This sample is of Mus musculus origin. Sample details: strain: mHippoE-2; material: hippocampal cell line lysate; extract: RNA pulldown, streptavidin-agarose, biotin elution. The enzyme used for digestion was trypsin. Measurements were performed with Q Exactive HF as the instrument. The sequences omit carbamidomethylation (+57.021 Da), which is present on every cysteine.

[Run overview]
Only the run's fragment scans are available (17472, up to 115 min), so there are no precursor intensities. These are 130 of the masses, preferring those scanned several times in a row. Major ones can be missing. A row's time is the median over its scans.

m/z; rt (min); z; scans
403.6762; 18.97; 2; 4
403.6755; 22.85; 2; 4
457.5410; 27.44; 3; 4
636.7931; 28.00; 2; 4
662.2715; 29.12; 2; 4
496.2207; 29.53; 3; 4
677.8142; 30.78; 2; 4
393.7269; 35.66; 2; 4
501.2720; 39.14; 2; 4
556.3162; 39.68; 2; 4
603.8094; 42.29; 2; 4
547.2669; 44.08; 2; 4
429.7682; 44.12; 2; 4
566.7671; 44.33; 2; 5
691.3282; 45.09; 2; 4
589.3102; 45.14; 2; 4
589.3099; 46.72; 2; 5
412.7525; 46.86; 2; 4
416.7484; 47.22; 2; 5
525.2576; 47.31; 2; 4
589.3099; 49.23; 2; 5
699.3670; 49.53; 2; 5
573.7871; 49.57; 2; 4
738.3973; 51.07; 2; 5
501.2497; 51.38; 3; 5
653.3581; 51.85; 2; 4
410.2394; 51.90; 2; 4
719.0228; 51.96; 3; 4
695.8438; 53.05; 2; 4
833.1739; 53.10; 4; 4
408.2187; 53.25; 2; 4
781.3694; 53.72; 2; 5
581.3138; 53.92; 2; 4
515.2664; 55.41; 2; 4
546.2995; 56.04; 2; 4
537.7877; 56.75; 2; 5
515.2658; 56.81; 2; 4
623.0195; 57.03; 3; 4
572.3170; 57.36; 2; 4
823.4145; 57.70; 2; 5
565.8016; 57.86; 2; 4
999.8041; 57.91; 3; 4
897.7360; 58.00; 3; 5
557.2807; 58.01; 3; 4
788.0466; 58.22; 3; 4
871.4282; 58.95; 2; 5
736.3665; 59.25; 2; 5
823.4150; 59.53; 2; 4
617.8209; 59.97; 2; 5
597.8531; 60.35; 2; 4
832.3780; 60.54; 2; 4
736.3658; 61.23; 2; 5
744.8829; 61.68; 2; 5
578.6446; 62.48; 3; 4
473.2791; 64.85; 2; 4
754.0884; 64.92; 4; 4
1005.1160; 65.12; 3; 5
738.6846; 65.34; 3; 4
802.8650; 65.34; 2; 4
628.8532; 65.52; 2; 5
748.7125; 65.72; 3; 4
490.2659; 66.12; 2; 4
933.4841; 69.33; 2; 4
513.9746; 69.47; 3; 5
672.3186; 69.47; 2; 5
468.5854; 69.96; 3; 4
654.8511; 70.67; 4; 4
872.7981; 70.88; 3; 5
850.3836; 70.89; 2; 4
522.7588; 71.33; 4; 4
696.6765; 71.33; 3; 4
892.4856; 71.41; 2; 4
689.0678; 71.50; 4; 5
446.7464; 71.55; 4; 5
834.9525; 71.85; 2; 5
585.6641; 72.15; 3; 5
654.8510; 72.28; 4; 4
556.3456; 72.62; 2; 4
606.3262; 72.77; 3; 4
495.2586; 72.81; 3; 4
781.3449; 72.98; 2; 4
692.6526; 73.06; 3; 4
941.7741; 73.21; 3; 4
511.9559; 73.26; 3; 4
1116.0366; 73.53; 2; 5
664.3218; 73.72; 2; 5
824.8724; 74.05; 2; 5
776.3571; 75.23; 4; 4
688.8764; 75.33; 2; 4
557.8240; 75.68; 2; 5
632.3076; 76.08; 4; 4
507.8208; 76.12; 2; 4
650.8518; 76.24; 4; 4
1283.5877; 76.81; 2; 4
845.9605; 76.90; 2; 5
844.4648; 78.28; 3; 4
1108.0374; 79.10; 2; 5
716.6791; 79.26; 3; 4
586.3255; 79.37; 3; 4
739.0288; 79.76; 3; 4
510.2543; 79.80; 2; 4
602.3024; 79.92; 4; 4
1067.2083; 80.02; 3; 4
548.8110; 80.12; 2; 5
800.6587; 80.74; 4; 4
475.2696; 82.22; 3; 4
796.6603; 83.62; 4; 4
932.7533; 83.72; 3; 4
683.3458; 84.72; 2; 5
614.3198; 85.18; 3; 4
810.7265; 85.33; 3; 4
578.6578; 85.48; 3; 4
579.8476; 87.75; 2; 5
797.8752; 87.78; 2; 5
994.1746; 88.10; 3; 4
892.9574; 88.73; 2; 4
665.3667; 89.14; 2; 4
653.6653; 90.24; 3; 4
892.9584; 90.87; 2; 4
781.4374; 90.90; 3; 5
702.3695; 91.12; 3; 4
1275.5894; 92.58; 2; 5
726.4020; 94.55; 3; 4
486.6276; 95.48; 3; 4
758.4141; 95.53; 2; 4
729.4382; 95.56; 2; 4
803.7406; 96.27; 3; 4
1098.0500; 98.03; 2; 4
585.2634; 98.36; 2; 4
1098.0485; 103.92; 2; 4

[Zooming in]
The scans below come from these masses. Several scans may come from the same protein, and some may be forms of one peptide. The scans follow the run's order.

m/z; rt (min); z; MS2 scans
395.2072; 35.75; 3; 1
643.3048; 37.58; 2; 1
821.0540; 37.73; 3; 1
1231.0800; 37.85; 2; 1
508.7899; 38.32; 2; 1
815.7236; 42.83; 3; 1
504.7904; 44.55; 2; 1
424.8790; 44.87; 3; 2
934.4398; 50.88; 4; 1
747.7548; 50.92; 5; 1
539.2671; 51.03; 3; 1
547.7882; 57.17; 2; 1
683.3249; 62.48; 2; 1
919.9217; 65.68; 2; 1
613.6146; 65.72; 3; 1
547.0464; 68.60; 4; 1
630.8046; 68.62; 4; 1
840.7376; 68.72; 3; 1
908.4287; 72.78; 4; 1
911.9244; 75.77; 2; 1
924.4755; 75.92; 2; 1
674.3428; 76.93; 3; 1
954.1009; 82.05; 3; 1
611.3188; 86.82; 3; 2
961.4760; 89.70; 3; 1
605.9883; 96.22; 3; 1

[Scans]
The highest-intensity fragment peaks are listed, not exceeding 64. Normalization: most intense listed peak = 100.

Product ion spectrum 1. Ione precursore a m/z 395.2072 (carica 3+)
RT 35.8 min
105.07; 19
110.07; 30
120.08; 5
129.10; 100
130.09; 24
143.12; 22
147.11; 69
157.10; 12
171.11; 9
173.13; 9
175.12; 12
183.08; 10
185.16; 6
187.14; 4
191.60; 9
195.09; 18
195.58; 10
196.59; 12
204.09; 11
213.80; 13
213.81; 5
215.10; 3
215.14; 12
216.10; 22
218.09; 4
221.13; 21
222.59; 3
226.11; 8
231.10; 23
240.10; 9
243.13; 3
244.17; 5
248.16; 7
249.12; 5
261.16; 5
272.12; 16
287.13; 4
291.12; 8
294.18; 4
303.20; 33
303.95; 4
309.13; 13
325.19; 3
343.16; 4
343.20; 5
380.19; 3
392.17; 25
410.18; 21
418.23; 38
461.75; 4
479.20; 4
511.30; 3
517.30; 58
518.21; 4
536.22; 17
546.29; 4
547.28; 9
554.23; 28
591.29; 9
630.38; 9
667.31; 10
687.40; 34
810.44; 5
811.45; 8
Matched peaks: Imm-H = 110.07, y1-H2O = 129.10, y1-NH3 = 130.09, int. GL-CO = 143.12, y1 = 147.11, int. GV = 157.10, int. GL = 171.11, b2 = 195.09, b4-H2O++ = 196.59, int. VD = 215.10, int. NT = 216.10, b5-H2O++ = 240.10, int. VDG = 272.12, b3-H2O = 291.12, y3 = 303.20, b3 = 309.13, b4-H2O = 392.17, b4 = 410.18, y4 = 418.23, b5-H2O = 479.20, y5 = 517.30, b6-H2O = 536.22, b6 = 554.23, y6 = 630.38, b7 = 667.31, y7 = 687.40
Leading candidate: HGNTSGLVDGVK
Est. probability: 0.99

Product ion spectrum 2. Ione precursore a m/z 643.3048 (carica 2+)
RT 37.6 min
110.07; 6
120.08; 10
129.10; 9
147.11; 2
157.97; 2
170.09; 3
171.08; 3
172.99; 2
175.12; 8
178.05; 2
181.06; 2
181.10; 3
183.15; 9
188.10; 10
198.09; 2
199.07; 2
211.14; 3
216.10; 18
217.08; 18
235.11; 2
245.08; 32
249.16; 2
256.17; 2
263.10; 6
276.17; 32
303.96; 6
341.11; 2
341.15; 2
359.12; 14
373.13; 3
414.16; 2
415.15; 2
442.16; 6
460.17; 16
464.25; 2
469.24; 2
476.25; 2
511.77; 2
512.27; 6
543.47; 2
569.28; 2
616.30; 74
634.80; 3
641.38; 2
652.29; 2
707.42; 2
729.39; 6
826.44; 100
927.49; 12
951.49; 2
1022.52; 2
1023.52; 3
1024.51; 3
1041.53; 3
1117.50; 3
Matched peaks: y1 = 175.12, int. PI-CO = 183.15, int. NT-CO = 188.10, int. NT-H2O = 198.09, int. PI = 211.14, int. NT = 216.10, a2 = 217.08, b2 = 245.08, y2 = 276.17, b3-H2O = 341.11, int. PQD = 341.15, b3 = 359.12, b4-H2O = 442.16, b4 = 460.17, y8++ = 464.25, y9-H2O++ = 512.27, y5 = 616.30, b6-H2O = 652.29, y6 = 729.39, y7 = 826.44, y8 = 927.49, y9-H2O = 1023.52, y9-NH3 = 1024.51, y9 = 1041.53
Leading candidate: DENTPIPQDTR
Est. probability: 0.99

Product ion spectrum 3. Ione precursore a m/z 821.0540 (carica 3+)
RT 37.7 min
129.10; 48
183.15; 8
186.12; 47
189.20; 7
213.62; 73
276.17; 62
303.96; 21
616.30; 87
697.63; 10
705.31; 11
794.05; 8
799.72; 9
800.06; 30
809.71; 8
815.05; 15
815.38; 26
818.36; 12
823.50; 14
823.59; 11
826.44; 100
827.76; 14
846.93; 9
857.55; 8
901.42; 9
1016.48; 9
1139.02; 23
Against scan 2, this peptide measures about 1175.55 Da heavier. Shared peaks include that scan's y2, y5 and y7.
Matched peaks: b2 = 186.12, y2 = 276.17, y5 = 616.30, b7 = 705.31, precursor-CH4SO+++ = 799.72, precursor-H2O+++ = 815.05, precursor-NH3+++ = 815.38, b15++ = 818.36, y7 = 826.44, b9 = 901.42, y18++ = 1016.48
Leading candidate: GKEDSSTPVM[Oxidation]KDENTPIPQDTR
Est. probability: 0.90

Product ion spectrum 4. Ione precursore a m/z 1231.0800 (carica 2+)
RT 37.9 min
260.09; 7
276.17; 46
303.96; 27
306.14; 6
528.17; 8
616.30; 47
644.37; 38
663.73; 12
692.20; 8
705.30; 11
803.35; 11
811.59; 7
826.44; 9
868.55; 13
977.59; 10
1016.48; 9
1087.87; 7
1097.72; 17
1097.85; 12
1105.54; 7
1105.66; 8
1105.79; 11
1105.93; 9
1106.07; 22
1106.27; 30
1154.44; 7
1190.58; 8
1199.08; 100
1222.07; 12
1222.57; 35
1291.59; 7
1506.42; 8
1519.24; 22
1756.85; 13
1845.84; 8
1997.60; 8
Same neutral mass as scan 3, in a different charge state and at about the same time. Shared peaks include scan 3's b7, y2, y5, y7 and y18++.
Matched peaks: y2 = 276.17, y5 = 616.30, b7 = 705.30, y7 = 826.44, y18++ = 1016.48, precursor-CH4SO++ = 1199.08, precursor-H2O++ = 1222.07, precursor-NH3++ = 1222.57, b12 = 1291.59, y15 = 1756.85, b17 = 1845.84
Leading candidate: GKEDSSTPVM[Oxidation]KDENTPIPQDTR
Est. probability: 0.90

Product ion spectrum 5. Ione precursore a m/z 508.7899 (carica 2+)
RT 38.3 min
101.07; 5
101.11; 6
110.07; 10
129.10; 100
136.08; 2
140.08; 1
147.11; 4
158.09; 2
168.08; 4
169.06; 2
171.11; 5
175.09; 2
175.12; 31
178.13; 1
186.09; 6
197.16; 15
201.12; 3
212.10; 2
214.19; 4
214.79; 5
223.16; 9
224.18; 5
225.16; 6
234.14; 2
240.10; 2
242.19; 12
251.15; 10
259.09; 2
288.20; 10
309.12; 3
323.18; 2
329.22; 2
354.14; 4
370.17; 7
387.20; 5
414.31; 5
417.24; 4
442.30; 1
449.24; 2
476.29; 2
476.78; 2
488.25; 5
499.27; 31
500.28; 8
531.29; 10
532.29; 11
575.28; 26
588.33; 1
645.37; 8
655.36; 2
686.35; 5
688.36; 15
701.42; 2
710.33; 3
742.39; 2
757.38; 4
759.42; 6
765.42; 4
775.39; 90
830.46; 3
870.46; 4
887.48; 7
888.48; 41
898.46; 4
Matched peaks: a1 = 101.11, y1-NH3 = 158.09, y1 = 175.12, int. LS = 201.12, a2 = 214.19, b2-H2O = 224.18, b2-NH3 = 225.16, b2 = 242.19, b3 = 329.22, y3-NH3 = 370.17, y3 = 387.20, a4 = 414.31, b4 = 442.30, y4 = 488.25, precursor-NH3++ = 500.28, y5 = 575.28, y6 = 688.36, y7-H2O = 757.38, y7 = 775.39, y8-H2O = 870.46, y8 = 888.48
Leading candidate: KLSISTPDR
Est. probability: 0.99

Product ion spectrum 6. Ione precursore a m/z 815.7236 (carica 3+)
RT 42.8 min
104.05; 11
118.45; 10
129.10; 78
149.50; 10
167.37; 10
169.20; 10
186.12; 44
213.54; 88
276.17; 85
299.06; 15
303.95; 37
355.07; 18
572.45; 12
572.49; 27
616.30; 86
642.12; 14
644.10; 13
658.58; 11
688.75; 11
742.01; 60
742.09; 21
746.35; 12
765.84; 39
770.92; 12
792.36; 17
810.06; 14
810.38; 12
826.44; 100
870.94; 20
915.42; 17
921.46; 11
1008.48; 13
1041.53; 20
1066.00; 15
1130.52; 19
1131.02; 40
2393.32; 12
Compared with scan 3, the neutral mass is about 15.99 Da lighter. The peaks in common include that scan's b2, y2, y5 and y7. Moved by the same mass, divided by the ion's charge: scan 3's y18++ to 1008.48.
Matched peaks: Imm-M = 104.05, b2 = 186.12, y2 = 276.17, y5 = 616.30, precursor-NH3+++ = 810.06, y7 = 826.44, y15++ = 870.94, b17++ = 915.42, y16++ = 921.46, y18++ = 1008.48, y9 = 1041.53, y19++ = 1066.00, y20++ = 1130.52, y20++ M+1 = 1131.02
Leading candidate: GKEDSSTPVMKDENTPIPQDTR
Est. probability: 0.90

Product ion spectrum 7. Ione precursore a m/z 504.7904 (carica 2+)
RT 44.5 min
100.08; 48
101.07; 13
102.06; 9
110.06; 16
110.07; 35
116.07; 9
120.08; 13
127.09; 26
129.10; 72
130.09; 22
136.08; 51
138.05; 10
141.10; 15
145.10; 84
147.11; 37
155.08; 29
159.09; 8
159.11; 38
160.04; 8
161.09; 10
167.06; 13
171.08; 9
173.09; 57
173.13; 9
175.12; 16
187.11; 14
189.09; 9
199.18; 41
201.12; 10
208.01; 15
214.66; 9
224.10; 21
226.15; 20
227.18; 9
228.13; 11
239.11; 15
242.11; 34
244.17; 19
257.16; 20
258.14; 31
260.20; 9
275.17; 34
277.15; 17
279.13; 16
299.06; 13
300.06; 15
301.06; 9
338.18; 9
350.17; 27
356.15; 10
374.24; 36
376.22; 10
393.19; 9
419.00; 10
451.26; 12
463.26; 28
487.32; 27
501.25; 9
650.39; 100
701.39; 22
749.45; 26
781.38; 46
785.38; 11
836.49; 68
Matched peaks: Imm-Q = 101.07, y1-H2O = 129.10, y1-NH3 = 130.09, Imm-Y = 136.08, a2 = 145.10, y1 = 147.11, b2-H2O = 155.08, int. SV-CO = 159.11, int. TS-CO = 161.09, int. TS-H2O = 171.08, b2 = 173.09, int. SV = 187.11, int. TS = 189.09, int. VQ = 228.13, b3-H2O = 242.11, y4++ = 244.17, y2-H2O = 257.16, y2-NH3 = 258.14, y2 = 275.17, int. YL = 277.15, int. SVY = 350.17, y3 = 374.24, int. VYL = 376.22, int. SVYL = 463.26, y4 = 487.32, y5 = 650.39, y6 = 749.45, y7 = 836.49
Leading candidate: ATSVYLVQK
Est. probability: 0.99

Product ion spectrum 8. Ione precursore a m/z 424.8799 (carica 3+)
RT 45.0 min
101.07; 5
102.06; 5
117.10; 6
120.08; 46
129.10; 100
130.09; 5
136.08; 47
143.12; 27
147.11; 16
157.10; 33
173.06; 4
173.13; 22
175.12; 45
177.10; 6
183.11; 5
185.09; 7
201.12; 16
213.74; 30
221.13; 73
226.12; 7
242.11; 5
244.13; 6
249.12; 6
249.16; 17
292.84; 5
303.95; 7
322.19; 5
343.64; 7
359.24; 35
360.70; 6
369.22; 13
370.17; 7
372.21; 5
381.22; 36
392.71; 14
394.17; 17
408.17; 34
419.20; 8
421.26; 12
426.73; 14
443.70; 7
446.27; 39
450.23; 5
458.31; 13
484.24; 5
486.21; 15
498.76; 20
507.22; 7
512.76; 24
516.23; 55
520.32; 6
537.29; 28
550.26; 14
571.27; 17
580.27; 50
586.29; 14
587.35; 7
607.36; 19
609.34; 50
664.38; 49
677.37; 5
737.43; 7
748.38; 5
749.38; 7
Matched peaks: Imm-F = 120.08, Imm-Y = 136.08, y1 = 175.12, a2 = 221.13, b2 = 249.12, y3 = 359.24, y6-NH3++ = 360.70, y6++ = 369.22, precursor-NH3+++ = 419.20, y7++ = 426.73, y4 = 446.27, y8++ = 484.24, y9++ = 512.76, y10++ = 586.29, y5 = 609.34, y6 = 737.43
Leading candidate: TFGDDKYSLAR
Est. probability: 0.99

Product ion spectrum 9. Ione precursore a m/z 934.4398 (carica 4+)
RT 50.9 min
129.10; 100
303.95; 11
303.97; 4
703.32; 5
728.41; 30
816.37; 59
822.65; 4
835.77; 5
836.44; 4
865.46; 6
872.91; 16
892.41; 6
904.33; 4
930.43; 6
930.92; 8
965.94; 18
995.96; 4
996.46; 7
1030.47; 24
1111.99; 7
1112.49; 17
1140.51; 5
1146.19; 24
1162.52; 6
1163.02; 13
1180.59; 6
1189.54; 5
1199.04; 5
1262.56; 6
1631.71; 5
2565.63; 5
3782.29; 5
Matched peaks: y12++ = 703.32, y6 = 728.41, y14++ = 816.37, y7 = 865.46, y15++ = 872.91, y16++ = 930.43, y17++ = 965.94, b18++ = 995.96, b18++ M+1 = 996.46, y18++ = 1030.47, y19++ = 1111.99, y19++ M+1 = 1112.49, y30+++ = 1146.19, y20++ = 1162.52, y20++ M+1 = 1163.02, y21-NH3++ = 1189.54, y22++ = 1262.56, y14 = 1631.71
Leading candidate: AVKPESNDKEIEATYEADIPEEGCGHHPLQQSR
Est. probability: 0.90

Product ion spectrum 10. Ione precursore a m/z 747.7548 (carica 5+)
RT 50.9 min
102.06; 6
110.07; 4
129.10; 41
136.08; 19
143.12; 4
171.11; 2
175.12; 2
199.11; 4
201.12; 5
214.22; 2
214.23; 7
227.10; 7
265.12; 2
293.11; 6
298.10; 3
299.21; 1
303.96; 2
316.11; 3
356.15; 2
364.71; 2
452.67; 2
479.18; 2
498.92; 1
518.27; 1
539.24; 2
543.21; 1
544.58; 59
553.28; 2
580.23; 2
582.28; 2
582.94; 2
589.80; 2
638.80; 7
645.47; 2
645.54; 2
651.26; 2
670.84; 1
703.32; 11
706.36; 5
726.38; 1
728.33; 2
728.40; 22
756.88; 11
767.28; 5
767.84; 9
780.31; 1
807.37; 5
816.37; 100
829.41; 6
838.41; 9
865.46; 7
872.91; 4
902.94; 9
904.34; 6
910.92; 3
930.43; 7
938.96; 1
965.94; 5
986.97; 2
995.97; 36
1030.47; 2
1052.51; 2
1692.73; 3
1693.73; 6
Same neutral mass as scan 9, at another charge and at about the same time. Recurring here: scan 9's y6, y7, y12++, y14++, y15++, y16++, y17++ and y18++.
Matched peaks: Imm-E = 102.06, Imm-H = 110.07, Imm-Y = 136.08, a2 = 143.12, b2 = 171.11, y1 = 175.12, int. PE-CO = 199.11, int. PE = 227.10, int. TY = 265.12, int. YE = 293.11, int. EAD-H2O = 298.10, b3 = 299.21, int. EAD = 316.11, int. PEE = 356.15, y6++ = 364.71, int. YEAD = 479.18, y4 = 518.27, int. PESND = 543.21, y14+++ = 544.58, y15+++ = 582.28, y11++ = 638.80, b12++ = 670.84, y12++ = 703.32, b13++ = 706.36, b7 = 726.38, y6 = 728.40, b14++ = 756.88, y13++ = 767.84, y14-H2O++ = 807.37, y14++ = 816.37, b15-H2O++ = 829.41, b15++ = 838.41, y7 = 865.46, y15++ = 872.91, b16++ = 902.94, y16++ = 930.43, y17++ = 965.94, b18-H2O++ = 986.97, b18++ = 995.97, y18++ = 1030.47, b19++ = 1052.51
Leading candidate: AVKPESNDKEIEATYEADIPEEGCGHHPLQQSR
Est. probability: 0.99

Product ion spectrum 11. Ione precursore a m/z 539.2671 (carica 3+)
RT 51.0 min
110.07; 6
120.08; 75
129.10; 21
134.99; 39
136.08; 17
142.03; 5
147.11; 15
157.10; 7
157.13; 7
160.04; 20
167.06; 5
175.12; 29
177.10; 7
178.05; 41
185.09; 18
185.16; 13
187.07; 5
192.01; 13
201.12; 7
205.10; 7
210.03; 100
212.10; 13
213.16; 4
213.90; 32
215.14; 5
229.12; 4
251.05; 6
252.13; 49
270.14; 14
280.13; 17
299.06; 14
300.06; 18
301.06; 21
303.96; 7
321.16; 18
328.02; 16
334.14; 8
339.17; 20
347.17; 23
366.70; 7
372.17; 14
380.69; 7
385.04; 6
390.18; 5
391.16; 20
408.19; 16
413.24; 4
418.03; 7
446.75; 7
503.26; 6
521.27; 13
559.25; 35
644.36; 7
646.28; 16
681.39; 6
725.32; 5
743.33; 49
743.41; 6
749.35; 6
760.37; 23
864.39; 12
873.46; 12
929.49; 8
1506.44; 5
Matched peaks: Imm-H = 110.07, Imm-F = 120.08, y1 = 175.12, y5++ = 280.13, y3 = 347.17, y7++ = 372.17, b6++ = 380.69, y5 = 559.25, y6 = 646.28, y7-H2O = 725.32, y7 = 743.33, b6 = 760.37, b7 = 873.46
Leading candidate: KFHEAFIPSPDGDR
Est. probability: 0.99

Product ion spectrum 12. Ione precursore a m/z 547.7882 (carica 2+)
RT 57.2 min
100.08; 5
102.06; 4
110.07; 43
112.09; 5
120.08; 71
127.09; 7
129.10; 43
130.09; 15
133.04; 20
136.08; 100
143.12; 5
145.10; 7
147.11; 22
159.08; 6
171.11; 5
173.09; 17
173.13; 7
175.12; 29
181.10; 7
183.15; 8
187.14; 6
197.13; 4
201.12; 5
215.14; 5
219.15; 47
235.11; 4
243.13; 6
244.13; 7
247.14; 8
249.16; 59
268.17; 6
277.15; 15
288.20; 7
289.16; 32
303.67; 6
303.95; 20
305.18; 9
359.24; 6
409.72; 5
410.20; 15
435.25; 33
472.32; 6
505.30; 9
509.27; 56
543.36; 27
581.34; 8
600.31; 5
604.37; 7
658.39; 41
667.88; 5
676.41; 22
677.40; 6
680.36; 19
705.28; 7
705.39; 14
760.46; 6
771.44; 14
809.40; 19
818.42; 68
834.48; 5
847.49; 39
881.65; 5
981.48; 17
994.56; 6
Matched peaks: Imm-R-NH3 = 112.09, Imm-C(cam) = 133.04, Imm-Y = 136.08, y1 = 175.12, a2 = 249.16, b2 = 277.15, y2 = 288.20, y3 = 359.24, y7++ = 409.72, y4 = 472.32, y5 = 543.36, y6 = 658.39, y7 = 818.42, y8 = 981.48
Leading candidate: IYCN[Deamidated]ALALR
Est. probability: 0.99

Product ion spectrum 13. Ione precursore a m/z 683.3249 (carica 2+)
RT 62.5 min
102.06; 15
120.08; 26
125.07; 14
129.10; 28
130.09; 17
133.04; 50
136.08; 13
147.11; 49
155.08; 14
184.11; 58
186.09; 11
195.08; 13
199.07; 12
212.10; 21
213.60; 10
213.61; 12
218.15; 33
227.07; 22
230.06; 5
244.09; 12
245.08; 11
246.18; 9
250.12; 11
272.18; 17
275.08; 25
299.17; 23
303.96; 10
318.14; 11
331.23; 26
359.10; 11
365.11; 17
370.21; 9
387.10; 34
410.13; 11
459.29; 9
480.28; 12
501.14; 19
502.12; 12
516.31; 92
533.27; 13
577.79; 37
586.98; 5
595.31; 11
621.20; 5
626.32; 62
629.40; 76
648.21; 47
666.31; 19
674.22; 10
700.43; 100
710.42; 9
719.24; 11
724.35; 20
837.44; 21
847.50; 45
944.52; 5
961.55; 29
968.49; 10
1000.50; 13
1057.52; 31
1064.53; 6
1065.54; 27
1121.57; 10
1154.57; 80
Matched peaks: a1 = 102.06, Imm-F = 120.08, y1-H2O = 129.10, y1-NH3 = 130.09, Imm-C(cam) = 133.04, y1 = 147.11, int. GQ = 186.09, y2 = 218.15, b2-H2O = 227.07, b2 = 245.08, int. CN = 275.08, int. LGQ = 299.17, y3 = 331.23, int. ALGQ = 370.21, b3-H2O = 387.10, y4 = 459.29, b4-H2O = 501.14, b4-NH3 = 502.12, y5 = 516.31, y6 = 629.40, b5-H2O = 648.21, y7 = 700.43, b6-H2O = 719.24, y8 = 847.50, y9-NH3 = 944.52, y9 = 961.55, y10 = 1121.57
Leading candidate: EDCNFALGQLAK
Est. probability: 0.99
Looks chimeric with: NPPGYLEDSFVK/2 at m/z 683.34, with b2 = 212.10, y2 = 246.18, y4 = 480.28, y5 = 595.31, y6 = 724.35, y7 = 837.44, y8 = 1000.50, y9 = 1057.52, y10 = 1154.57

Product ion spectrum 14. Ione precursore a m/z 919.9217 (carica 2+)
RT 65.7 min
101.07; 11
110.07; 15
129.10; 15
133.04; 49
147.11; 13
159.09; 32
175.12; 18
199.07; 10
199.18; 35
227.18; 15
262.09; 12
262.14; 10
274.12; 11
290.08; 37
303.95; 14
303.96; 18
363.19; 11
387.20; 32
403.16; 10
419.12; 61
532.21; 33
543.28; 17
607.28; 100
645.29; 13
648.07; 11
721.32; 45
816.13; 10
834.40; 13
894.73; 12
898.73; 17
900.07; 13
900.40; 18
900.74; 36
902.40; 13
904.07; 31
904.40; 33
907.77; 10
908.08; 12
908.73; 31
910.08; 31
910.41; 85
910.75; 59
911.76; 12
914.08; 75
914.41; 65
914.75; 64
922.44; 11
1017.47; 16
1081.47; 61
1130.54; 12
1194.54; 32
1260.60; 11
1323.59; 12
Matched peaks: y1-H2O = 129.10, Imm-C(cam) = 133.04, y1 = 147.11, a2 = 199.18, b2 = 227.18, y2 = 262.14, y3 = 363.19, b3 = 387.20, int. LCE = 403.16, int. CEE = 419.12, int. LCEE = 532.21, y5-CH4SO = 543.28, y5 = 607.28, b5 = 645.29, y6 = 721.32, y7 = 834.40, b7-H2O = 900.40, y8-NH3 = 904.40, y9-CH4SO = 1017.47, y9 = 1081.47, y10 = 1194.54, y11 = 1323.59
Leading candidate: LLCEELCSLNPM[Oxidation]TDK
Est. probability: 0.99

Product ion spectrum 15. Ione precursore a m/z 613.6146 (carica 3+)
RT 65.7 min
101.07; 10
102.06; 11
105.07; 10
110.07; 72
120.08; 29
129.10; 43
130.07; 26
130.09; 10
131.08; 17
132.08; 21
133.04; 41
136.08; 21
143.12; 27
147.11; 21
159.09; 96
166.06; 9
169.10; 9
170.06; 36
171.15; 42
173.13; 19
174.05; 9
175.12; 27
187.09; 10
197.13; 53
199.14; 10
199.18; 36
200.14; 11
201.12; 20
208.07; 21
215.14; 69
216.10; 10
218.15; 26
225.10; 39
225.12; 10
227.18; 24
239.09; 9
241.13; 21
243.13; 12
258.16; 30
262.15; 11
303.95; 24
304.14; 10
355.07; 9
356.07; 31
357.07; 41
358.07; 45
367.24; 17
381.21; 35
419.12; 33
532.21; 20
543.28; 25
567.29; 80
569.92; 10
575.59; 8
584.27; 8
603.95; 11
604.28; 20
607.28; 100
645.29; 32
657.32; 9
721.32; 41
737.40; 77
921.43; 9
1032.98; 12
Same neutral mass as scan 14, at another charge and at about the same time. Recurring here: scan 14's b2, b5, y1, y5 and y6.
Matched peaks: Imm-E = 102.06, y1-H2O = 129.10, y1-NH3 = 130.09, Imm-C(cam) = 133.04, y1 = 147.11, a2 = 199.18, b2 = 227.18, y5++ = 304.14, y5-CH4SO = 543.28, y5 = 607.28, b5 = 645.29, y6 = 721.32, y8 = 921.43
Leading candidate: LLCEELCSLNPM[Oxidation]TDK
Est. probability: 0.90

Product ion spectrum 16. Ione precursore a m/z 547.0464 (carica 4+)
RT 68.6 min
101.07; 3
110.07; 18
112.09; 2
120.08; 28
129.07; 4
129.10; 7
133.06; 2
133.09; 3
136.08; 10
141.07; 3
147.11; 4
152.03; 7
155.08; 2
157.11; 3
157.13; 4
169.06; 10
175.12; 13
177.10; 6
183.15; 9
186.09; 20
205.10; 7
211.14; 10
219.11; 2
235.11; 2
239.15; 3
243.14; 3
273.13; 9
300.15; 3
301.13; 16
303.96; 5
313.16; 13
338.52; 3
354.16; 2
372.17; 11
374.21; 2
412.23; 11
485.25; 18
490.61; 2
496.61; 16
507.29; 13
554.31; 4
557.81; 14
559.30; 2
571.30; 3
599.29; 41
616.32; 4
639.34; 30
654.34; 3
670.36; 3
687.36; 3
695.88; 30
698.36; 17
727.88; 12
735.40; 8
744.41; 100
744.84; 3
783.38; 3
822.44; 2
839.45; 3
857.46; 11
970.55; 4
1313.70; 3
Matched peaks: Imm-H = 110.07, Imm-R-NH3 = 112.09, Imm-F = 120.08, Imm-Y = 136.08, y1-H2O = 157.11, y1 = 175.12, int. PL-CO = 183.15, int. PL = 211.14, int. YA = 235.11, a2 = 273.13, b5++ = 300.15, b2 = 301.13, y8+++ = 338.52, b3-H2O = 354.16, b3 = 372.17, int. PLY = 374.21, b4 = 485.25, y12+++ = 496.61, y8++ = 507.29, y9++ = 557.81, a5 = 571.30, b5 = 599.29, y10++ = 639.34, a6 = 670.36, y11-NH3++ = 687.36, y11++ = 695.88, b6 = 698.36, y12-H2O++ = 735.40, y12++ = 744.41
Leading candidate: HYALNVPLYTHFTSPIRR
Est. probability: 0.99

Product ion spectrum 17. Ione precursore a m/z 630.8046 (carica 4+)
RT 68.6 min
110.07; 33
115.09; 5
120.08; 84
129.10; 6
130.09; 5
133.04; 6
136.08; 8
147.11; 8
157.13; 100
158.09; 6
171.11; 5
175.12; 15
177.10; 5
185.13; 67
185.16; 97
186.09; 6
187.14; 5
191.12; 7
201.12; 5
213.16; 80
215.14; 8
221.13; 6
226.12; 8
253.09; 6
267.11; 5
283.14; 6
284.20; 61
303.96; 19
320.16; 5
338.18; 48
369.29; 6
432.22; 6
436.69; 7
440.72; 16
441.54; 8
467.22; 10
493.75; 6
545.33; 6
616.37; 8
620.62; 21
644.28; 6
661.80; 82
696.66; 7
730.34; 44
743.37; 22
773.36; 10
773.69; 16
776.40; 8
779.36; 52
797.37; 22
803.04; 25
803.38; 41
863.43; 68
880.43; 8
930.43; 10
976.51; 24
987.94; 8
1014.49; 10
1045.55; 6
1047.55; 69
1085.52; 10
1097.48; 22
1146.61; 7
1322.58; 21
Matched peaks: Imm-H = 110.07, Imm-F = 120.08, Imm-C(cam) = 133.04, Imm-Y = 136.08, a2 = 157.13, y1-NH3 = 158.09, int. GL = 171.11, y1 = 175.12, b2 = 185.13, int. QG = 186.09, int. TL-CO = 187.14, int. TL = 215.14, int. PQ = 226.12, int. DH = 253.09, int. HE = 267.11, int. PQG = 283.14, int. AFT = 320.16, y2 = 338.18, y6++ = 440.72, y10+++ = 441.54, y3 = 467.22, y15+++ = 620.62, y10++ = 661.80, y17+++ = 696.66, y18+++ = 730.34, y5 = 743.37, y19+++ = 779.36, y13++ = 797.37, y20+++ = 803.04, y20+++ M+1 = 803.38, y6 = 880.43, y15++ = 930.43, y16++ = 987.94, b10 = 1085.52, y8 = 1097.48, y10 = 1322.58
Leading candidate: LAFTLDHETGLPQGCHIYEYR
Est. probability: 0.99

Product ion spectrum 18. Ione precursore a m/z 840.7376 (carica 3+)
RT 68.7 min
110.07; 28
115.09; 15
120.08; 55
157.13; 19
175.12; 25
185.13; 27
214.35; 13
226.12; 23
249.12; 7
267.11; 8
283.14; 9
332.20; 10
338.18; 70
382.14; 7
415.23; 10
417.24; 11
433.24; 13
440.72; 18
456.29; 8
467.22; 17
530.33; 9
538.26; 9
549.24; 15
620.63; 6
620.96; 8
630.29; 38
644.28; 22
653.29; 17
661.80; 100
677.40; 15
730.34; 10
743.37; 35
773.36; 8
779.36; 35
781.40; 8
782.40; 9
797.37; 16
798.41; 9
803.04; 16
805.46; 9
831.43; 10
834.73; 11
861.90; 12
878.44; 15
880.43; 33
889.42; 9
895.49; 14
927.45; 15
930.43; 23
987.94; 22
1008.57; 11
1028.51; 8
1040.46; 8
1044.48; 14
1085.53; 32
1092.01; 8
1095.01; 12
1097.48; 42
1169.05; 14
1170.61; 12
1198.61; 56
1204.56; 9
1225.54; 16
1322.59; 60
Same neutral mass as scan 17, in a different charge state and at about the same time. Recurring here: scan 17's y10, y10++, y13++, y15++, y16++, y18+++, y19+++ and y20+++.
Matched peaks: Imm-H = 110.07, Imm-F = 120.08, a2 = 157.13, y1 = 175.12, b2 = 185.13, int. PQ = 226.12, int. FT = 249.12, int. HE = 267.11, int. PQG = 283.14, b3 = 332.20, y2 = 338.18, int. DHE = 382.14, b4-H2O = 415.23, b4 = 433.24, y6++ = 440.72, y3 = 467.22, y8++ = 549.24, y4 = 630.29, y10-NH3++ = 653.29, y10++ = 661.80, y18+++ = 730.34, y5 = 743.37, y19+++ = 779.36, y13++ = 797.37, y20+++ = 803.04, precursor-H2O+++ = 834.73, y14++ = 861.90, y6 = 880.43, b16++ = 889.42, b8 = 927.45, y15++ = 930.43, y16++ = 987.94, b9 = 1028.51, y7 = 1040.46, y17++ = 1044.48, b10 = 1085.53, b19++ = 1092.01, y18++ = 1095.01, y8 = 1097.48, a11 = 1170.61, b11 = 1198.61, y9 = 1225.54, y10 = 1322.59
Leading candidate: LAFTLDHETGLPQGCHIYEYR
Est. probability: 0.99

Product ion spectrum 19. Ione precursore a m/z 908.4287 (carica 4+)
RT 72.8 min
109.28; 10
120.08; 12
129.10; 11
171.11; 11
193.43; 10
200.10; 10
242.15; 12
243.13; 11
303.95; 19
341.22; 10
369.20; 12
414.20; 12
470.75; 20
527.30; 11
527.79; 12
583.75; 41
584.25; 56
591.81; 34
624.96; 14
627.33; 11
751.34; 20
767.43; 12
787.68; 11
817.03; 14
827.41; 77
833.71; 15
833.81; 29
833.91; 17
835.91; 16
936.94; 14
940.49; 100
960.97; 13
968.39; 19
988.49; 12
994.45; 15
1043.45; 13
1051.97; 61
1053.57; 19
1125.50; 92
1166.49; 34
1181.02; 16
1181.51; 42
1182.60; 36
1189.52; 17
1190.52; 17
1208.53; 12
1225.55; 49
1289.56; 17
Matched peaks: Imm-F = 120.08, y1-H2O = 129.10, int. GL = 171.11, int. AQ = 200.10, int. IE = 243.13, b8++ = 414.20, b9++ = 470.75, b10++ = 527.30, b11++ = 591.81, y18+++ = 624.96, b12++ = 627.33, y23+++ = 817.03, b8 = 827.41, y16++ = 835.91, y18++ = 936.94, b9 = 940.49, y19++ = 994.45, y20-NH3++ = 1043.45, y20++ = 1051.97, b10 = 1053.57, y21++ = 1125.50, y22-NH3++ = 1181.02, b11 = 1182.60, y22++ = 1189.52, y24++ = 1289.56
Leading candidate: KGWSGPDVIIEAQFDDSDSEDRHGNTSGLVDGVK
Est. probability: 0.90

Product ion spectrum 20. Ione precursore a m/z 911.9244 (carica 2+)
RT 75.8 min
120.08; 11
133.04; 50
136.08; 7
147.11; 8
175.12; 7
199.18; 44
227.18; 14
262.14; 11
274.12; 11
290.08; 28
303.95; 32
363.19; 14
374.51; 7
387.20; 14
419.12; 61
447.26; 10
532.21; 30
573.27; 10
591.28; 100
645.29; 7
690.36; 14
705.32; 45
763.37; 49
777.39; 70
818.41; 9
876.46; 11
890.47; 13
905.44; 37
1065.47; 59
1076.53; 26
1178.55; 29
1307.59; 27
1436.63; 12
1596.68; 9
Relative to scan 15, the neutral mass is about 15.99 Da lighter. Recurring here: scan 15's b2, b5 and y1. Shifted by that mass: scan 15's y5 to 591.28, y6 to 705.32, y8 to 905.44.
Matched peaks: Imm-C(cam) = 133.04, y1 = 147.11, a2 = 199.18, b2 = 227.18, y2 = 262.14, int. LC = 274.12, int. CE = 290.08, y3 = 363.19, b3 = 387.20, int. CEE = 419.12, int. LCEE = 532.21, y5-H2O = 573.27, y5 = 591.28, b5 = 645.29, y6 = 705.32, y7 = 818.41, y8 = 905.44, y9 = 1065.47, y10 = 1178.55, y11 = 1307.59, y12 = 1436.63, y13 = 1596.68
Leading candidate: LLCEELCSLNPMTDK
Est. probability: 0.99

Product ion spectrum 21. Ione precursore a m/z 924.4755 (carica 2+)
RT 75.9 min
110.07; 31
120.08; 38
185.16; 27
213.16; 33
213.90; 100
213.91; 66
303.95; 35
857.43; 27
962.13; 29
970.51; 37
Matched peaks: Imm-H = 110.07, Imm-F = 120.08, a2 = 185.16, b2 = 213.16, y8 = 857.43, y9 = 970.51
Leading candidate: LVEEFM[Oxidation]LLANM[Oxidation]AVAHK
Est. probability: 0.60

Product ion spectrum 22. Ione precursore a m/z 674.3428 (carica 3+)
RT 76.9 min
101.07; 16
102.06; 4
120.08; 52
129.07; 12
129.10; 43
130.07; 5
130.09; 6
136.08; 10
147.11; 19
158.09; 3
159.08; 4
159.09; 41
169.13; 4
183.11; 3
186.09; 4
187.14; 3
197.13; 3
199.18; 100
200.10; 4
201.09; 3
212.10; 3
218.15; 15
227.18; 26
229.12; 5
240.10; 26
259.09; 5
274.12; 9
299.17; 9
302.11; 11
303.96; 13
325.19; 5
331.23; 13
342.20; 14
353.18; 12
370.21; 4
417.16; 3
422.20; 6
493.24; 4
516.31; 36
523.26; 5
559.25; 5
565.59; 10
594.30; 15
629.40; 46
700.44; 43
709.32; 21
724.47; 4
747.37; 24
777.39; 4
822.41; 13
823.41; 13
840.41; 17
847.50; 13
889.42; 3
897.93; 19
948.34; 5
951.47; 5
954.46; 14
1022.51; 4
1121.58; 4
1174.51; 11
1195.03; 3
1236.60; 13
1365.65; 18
Relative to scan 13, the neutral mass is about 655.37 Da heavier. The peaks in common include scan 13's y1, y2, y3, y5, y6, y7, y8 and y10.
Matched peaks: Imm-Q = 101.07, Imm-E = 102.06, Imm-F = 120.08, y1-H2O = 129.10, y1-NH3 = 130.09, y1 = 147.11, int. GQ-CO = 158.09, Imm-W = 159.09, int. GQ = 186.09, a2 = 199.18, y2 = 218.15, b2 = 227.18, int. ID = 229.12, int. DW-CO = 274.12, int. LGQ = 299.17, int. DW = 302.11, y3 = 331.23, b3 = 342.20, int. ALGQ = 370.21, y5 = 516.31, int. DWKE = 559.25, y6 = 629.40, y7 = 700.44, y13++ = 747.37, y14++ = 840.41, y8 = 847.50, y15-NH3++ = 889.42, y15++ = 897.93, y16++ = 954.46, y10 = 1121.58, b9 = 1174.51, y11 = 1236.60, y12 = 1365.65
Leading candidate: IIDWKEDCNFALGQLAK
Est. probability: 0.99

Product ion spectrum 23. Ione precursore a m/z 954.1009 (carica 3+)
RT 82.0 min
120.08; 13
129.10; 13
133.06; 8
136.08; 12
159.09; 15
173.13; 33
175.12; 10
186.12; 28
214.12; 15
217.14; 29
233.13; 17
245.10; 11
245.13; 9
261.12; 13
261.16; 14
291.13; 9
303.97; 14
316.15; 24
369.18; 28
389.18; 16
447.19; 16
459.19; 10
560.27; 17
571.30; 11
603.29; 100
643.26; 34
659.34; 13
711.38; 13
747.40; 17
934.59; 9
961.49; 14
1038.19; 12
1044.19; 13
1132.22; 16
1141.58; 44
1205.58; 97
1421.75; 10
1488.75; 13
Matched peaks: Imm-F = 120.08, y1-H2O = 129.10, a2 = 217.14, int. PM[Oxidation] = 245.10, b2 = 245.13, y2 = 261.16, int. LSD = 316.15, b4 = 447.19, int. PM[Oxidation]DV = 459.19, b5 = 560.27, y12-CH4SO++ = 571.30, y12++ = 603.29, b6 = 659.34, y8 = 747.40, y10 = 961.49, y12-CH4SO = 1141.58, y12 = 1205.58
Leading candidate: MLSDLVEFCDQM[Oxidation]GLPM[Oxidation]DVSSAGALNK
Est. probability: 0.90

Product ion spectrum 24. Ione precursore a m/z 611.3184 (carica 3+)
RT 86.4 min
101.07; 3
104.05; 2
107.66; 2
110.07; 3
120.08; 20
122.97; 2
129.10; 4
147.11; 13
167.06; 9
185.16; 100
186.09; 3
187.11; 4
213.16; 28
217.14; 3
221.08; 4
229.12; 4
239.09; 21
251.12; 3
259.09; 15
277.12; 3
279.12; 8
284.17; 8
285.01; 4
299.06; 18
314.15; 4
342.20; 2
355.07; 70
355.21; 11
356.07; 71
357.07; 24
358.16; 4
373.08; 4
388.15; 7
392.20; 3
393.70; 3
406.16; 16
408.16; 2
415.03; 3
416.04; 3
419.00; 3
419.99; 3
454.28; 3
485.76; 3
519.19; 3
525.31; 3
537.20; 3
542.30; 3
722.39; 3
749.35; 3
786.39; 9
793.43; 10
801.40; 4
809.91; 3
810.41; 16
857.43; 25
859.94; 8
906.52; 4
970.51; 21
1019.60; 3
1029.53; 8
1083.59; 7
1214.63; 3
Matched peaks: Imm-M = 104.05, Imm-H = 110.07, Imm-F = 120.08, y1-H2O = 129.10, y1 = 147.11, a2 = 185.16, int. AN = 186.09, b2 = 213.16, int. VE = 229.12, int. FM-CO = 251.12, int. EE = 259.09, int. EF = 277.12, int. FM = 279.12, y2 = 284.17, b3 = 342.20, y3 = 355.21, int. VEE = 358.16, int. EEF-H2O = 388.15, int. FML = 392.20, y7++ = 393.70, int. EEF = 406.16, int. EFM = 408.16, y4 = 454.28, y9++ = 485.76, y5 = 525.31, int. EEFM = 537.20, y10++ = 542.30, y7-CH4SO = 722.39, b6 = 749.35, y7 = 786.39, y8-CH4SO = 793.43, y14-H2O++ = 801.40, y8 = 857.43, y15++ = 859.94, y9-CH4SO = 906.52, y9 = 970.51, y10-CH4SO = 1019.60, y10 = 1083.59, y11 = 1214.63
Leading candidate: LVEEFMLLANM[Oxidation]AVAHK
Est. probability: 0.99

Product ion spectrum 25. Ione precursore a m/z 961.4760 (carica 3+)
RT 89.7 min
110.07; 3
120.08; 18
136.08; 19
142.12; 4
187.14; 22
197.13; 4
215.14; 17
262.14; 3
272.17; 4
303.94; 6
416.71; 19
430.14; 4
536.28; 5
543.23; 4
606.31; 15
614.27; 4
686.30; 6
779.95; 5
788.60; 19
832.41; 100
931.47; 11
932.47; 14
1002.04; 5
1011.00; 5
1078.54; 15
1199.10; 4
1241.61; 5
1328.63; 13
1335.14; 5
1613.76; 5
Matched peaks: Imm-H = 110.07, Imm-F = 120.08, Imm-Y = 136.08, a2 = 187.14, b2-H2O = 197.13, b2 = 215.14, y2 = 262.14, y8++ = 416.71, y6 = 606.31, y8 = 832.41, y9 = 931.47, y17++ = 932.47, y10 = 1078.54, y11 = 1241.61, y12 = 1328.63, y15 = 1613.76
Leading candidate: LTDGTFEVGVHIADVSYFVPEGSSLDK
Est. probability: 0.90

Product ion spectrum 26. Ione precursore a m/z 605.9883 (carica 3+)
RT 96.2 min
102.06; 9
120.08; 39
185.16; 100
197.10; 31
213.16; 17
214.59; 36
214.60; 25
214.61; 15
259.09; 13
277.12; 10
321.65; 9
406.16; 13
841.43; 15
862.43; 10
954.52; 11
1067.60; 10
Relative to scan 24, the neutral mass is about 15.99 Da lighter. Shared peaks include that scan's b2. Shifted by that mass: scan 24's y8 to 841.43, y9 to 954.52, y10 to 1067.60.
Matched peaks: Imm-E = 102.06, Imm-F = 120.08, a2 = 185.16, b2 = 213.16, int. EE = 259.09, int. EF = 277.12, int. EEF = 406.16, y8 = 841.43, b7 = 862.43, y9 = 954.52, y10 = 1067.60
Leading candidate: LVEEFMLLANMAVAHK
Est. probability: 0.90

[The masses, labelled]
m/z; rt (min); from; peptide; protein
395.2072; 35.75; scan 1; HGNTSGLVDGVK; Dis3l2
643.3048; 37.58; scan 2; DENTPIPQDTR; Dis3l2
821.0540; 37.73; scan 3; GKEDSSTPVM[Oxidation]KDENTPIPQDTR; Dis3l2
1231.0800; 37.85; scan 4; GKEDSSTPVM[Oxidation]KDENTPIPQDTR; Dis3l2
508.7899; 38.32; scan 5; KLSISTPDR; Dis3l2
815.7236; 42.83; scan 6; GKEDSSTPVMKDENTPIPQDTR; Dis3l2
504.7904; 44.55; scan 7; ATSVYLVQK; Dis3l2
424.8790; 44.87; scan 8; TFGDDKYSLAR; Dis3l2
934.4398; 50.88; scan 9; AVKPESNDKEIEATYEADIPEEGCGHHPLQQSR; Dis3l2
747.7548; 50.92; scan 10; AVKPESNDKEIEATYEADIPEEGCGHHPLQQSR; Dis3l2
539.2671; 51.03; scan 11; KFHEAFIPSPDGDR; Dis3l2
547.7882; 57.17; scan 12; IYCN[Deamidated]ALALR; Dis3l2
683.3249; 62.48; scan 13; EDCNFALGQLAK; Dis3l2
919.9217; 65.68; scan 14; LLCEELCSLNPM[Oxidation]TDK; Dis3l2
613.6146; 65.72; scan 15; LLCEELCSLNPM[Oxidation]TDK; Dis3l2
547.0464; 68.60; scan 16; HYALNVPLYTHFTSPIRR; Dis3l2
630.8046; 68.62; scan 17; LAFTLDHETGLPQGCHIYEYR; Dis3l2
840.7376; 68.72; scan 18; LAFTLDHETGLPQGCHIYEYR; Dis3l2
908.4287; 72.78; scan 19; KGWSGPDVIIEAQFDDSDSEDRHGNTSGLVDGVK; Dis3l2
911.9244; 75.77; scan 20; LLCEELCSLNPMTDK; Dis3l2
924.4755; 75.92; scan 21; LVEEFM[Oxidation]LLANM[Oxidation]AVAHK (uncertain); Dis3l2, if the peptide is right
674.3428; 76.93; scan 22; IIDWKEDCNFALGQLAK; Dis3l2
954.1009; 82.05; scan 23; MLSDLVEFCDQM[Oxidation]GLPM[Oxidation]DVSSAGALNK; Dis3l2
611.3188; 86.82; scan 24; LVEEFMLLANM[Oxidation]AVAHK; Dis3l2
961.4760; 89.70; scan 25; LTDGTFEVGVHIADVSYFVPEGSSLDK; Dis3l2
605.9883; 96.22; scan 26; LVEEFMLLANMAVAHK; Dis3l2

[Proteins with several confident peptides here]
- Scans 1, 2, 3, 4, 5, 6, 7, 8, 9, 10, 11, 12, 13, 14, 15, 16, 17, 18, 19, 20, 22, 23, 24, 25 and 26: 18 peptides of DIS3-like exonuclease 2 (Dis3l2, Q8CI75). These scans cover residues 79-92, 123-220, 303-319, 397-423, 429-437, 445-459, 554-574, 579-594, 615-640, 645-655, 686-703 and 793-801 of its 870 residues. Scan 21 may belong here too.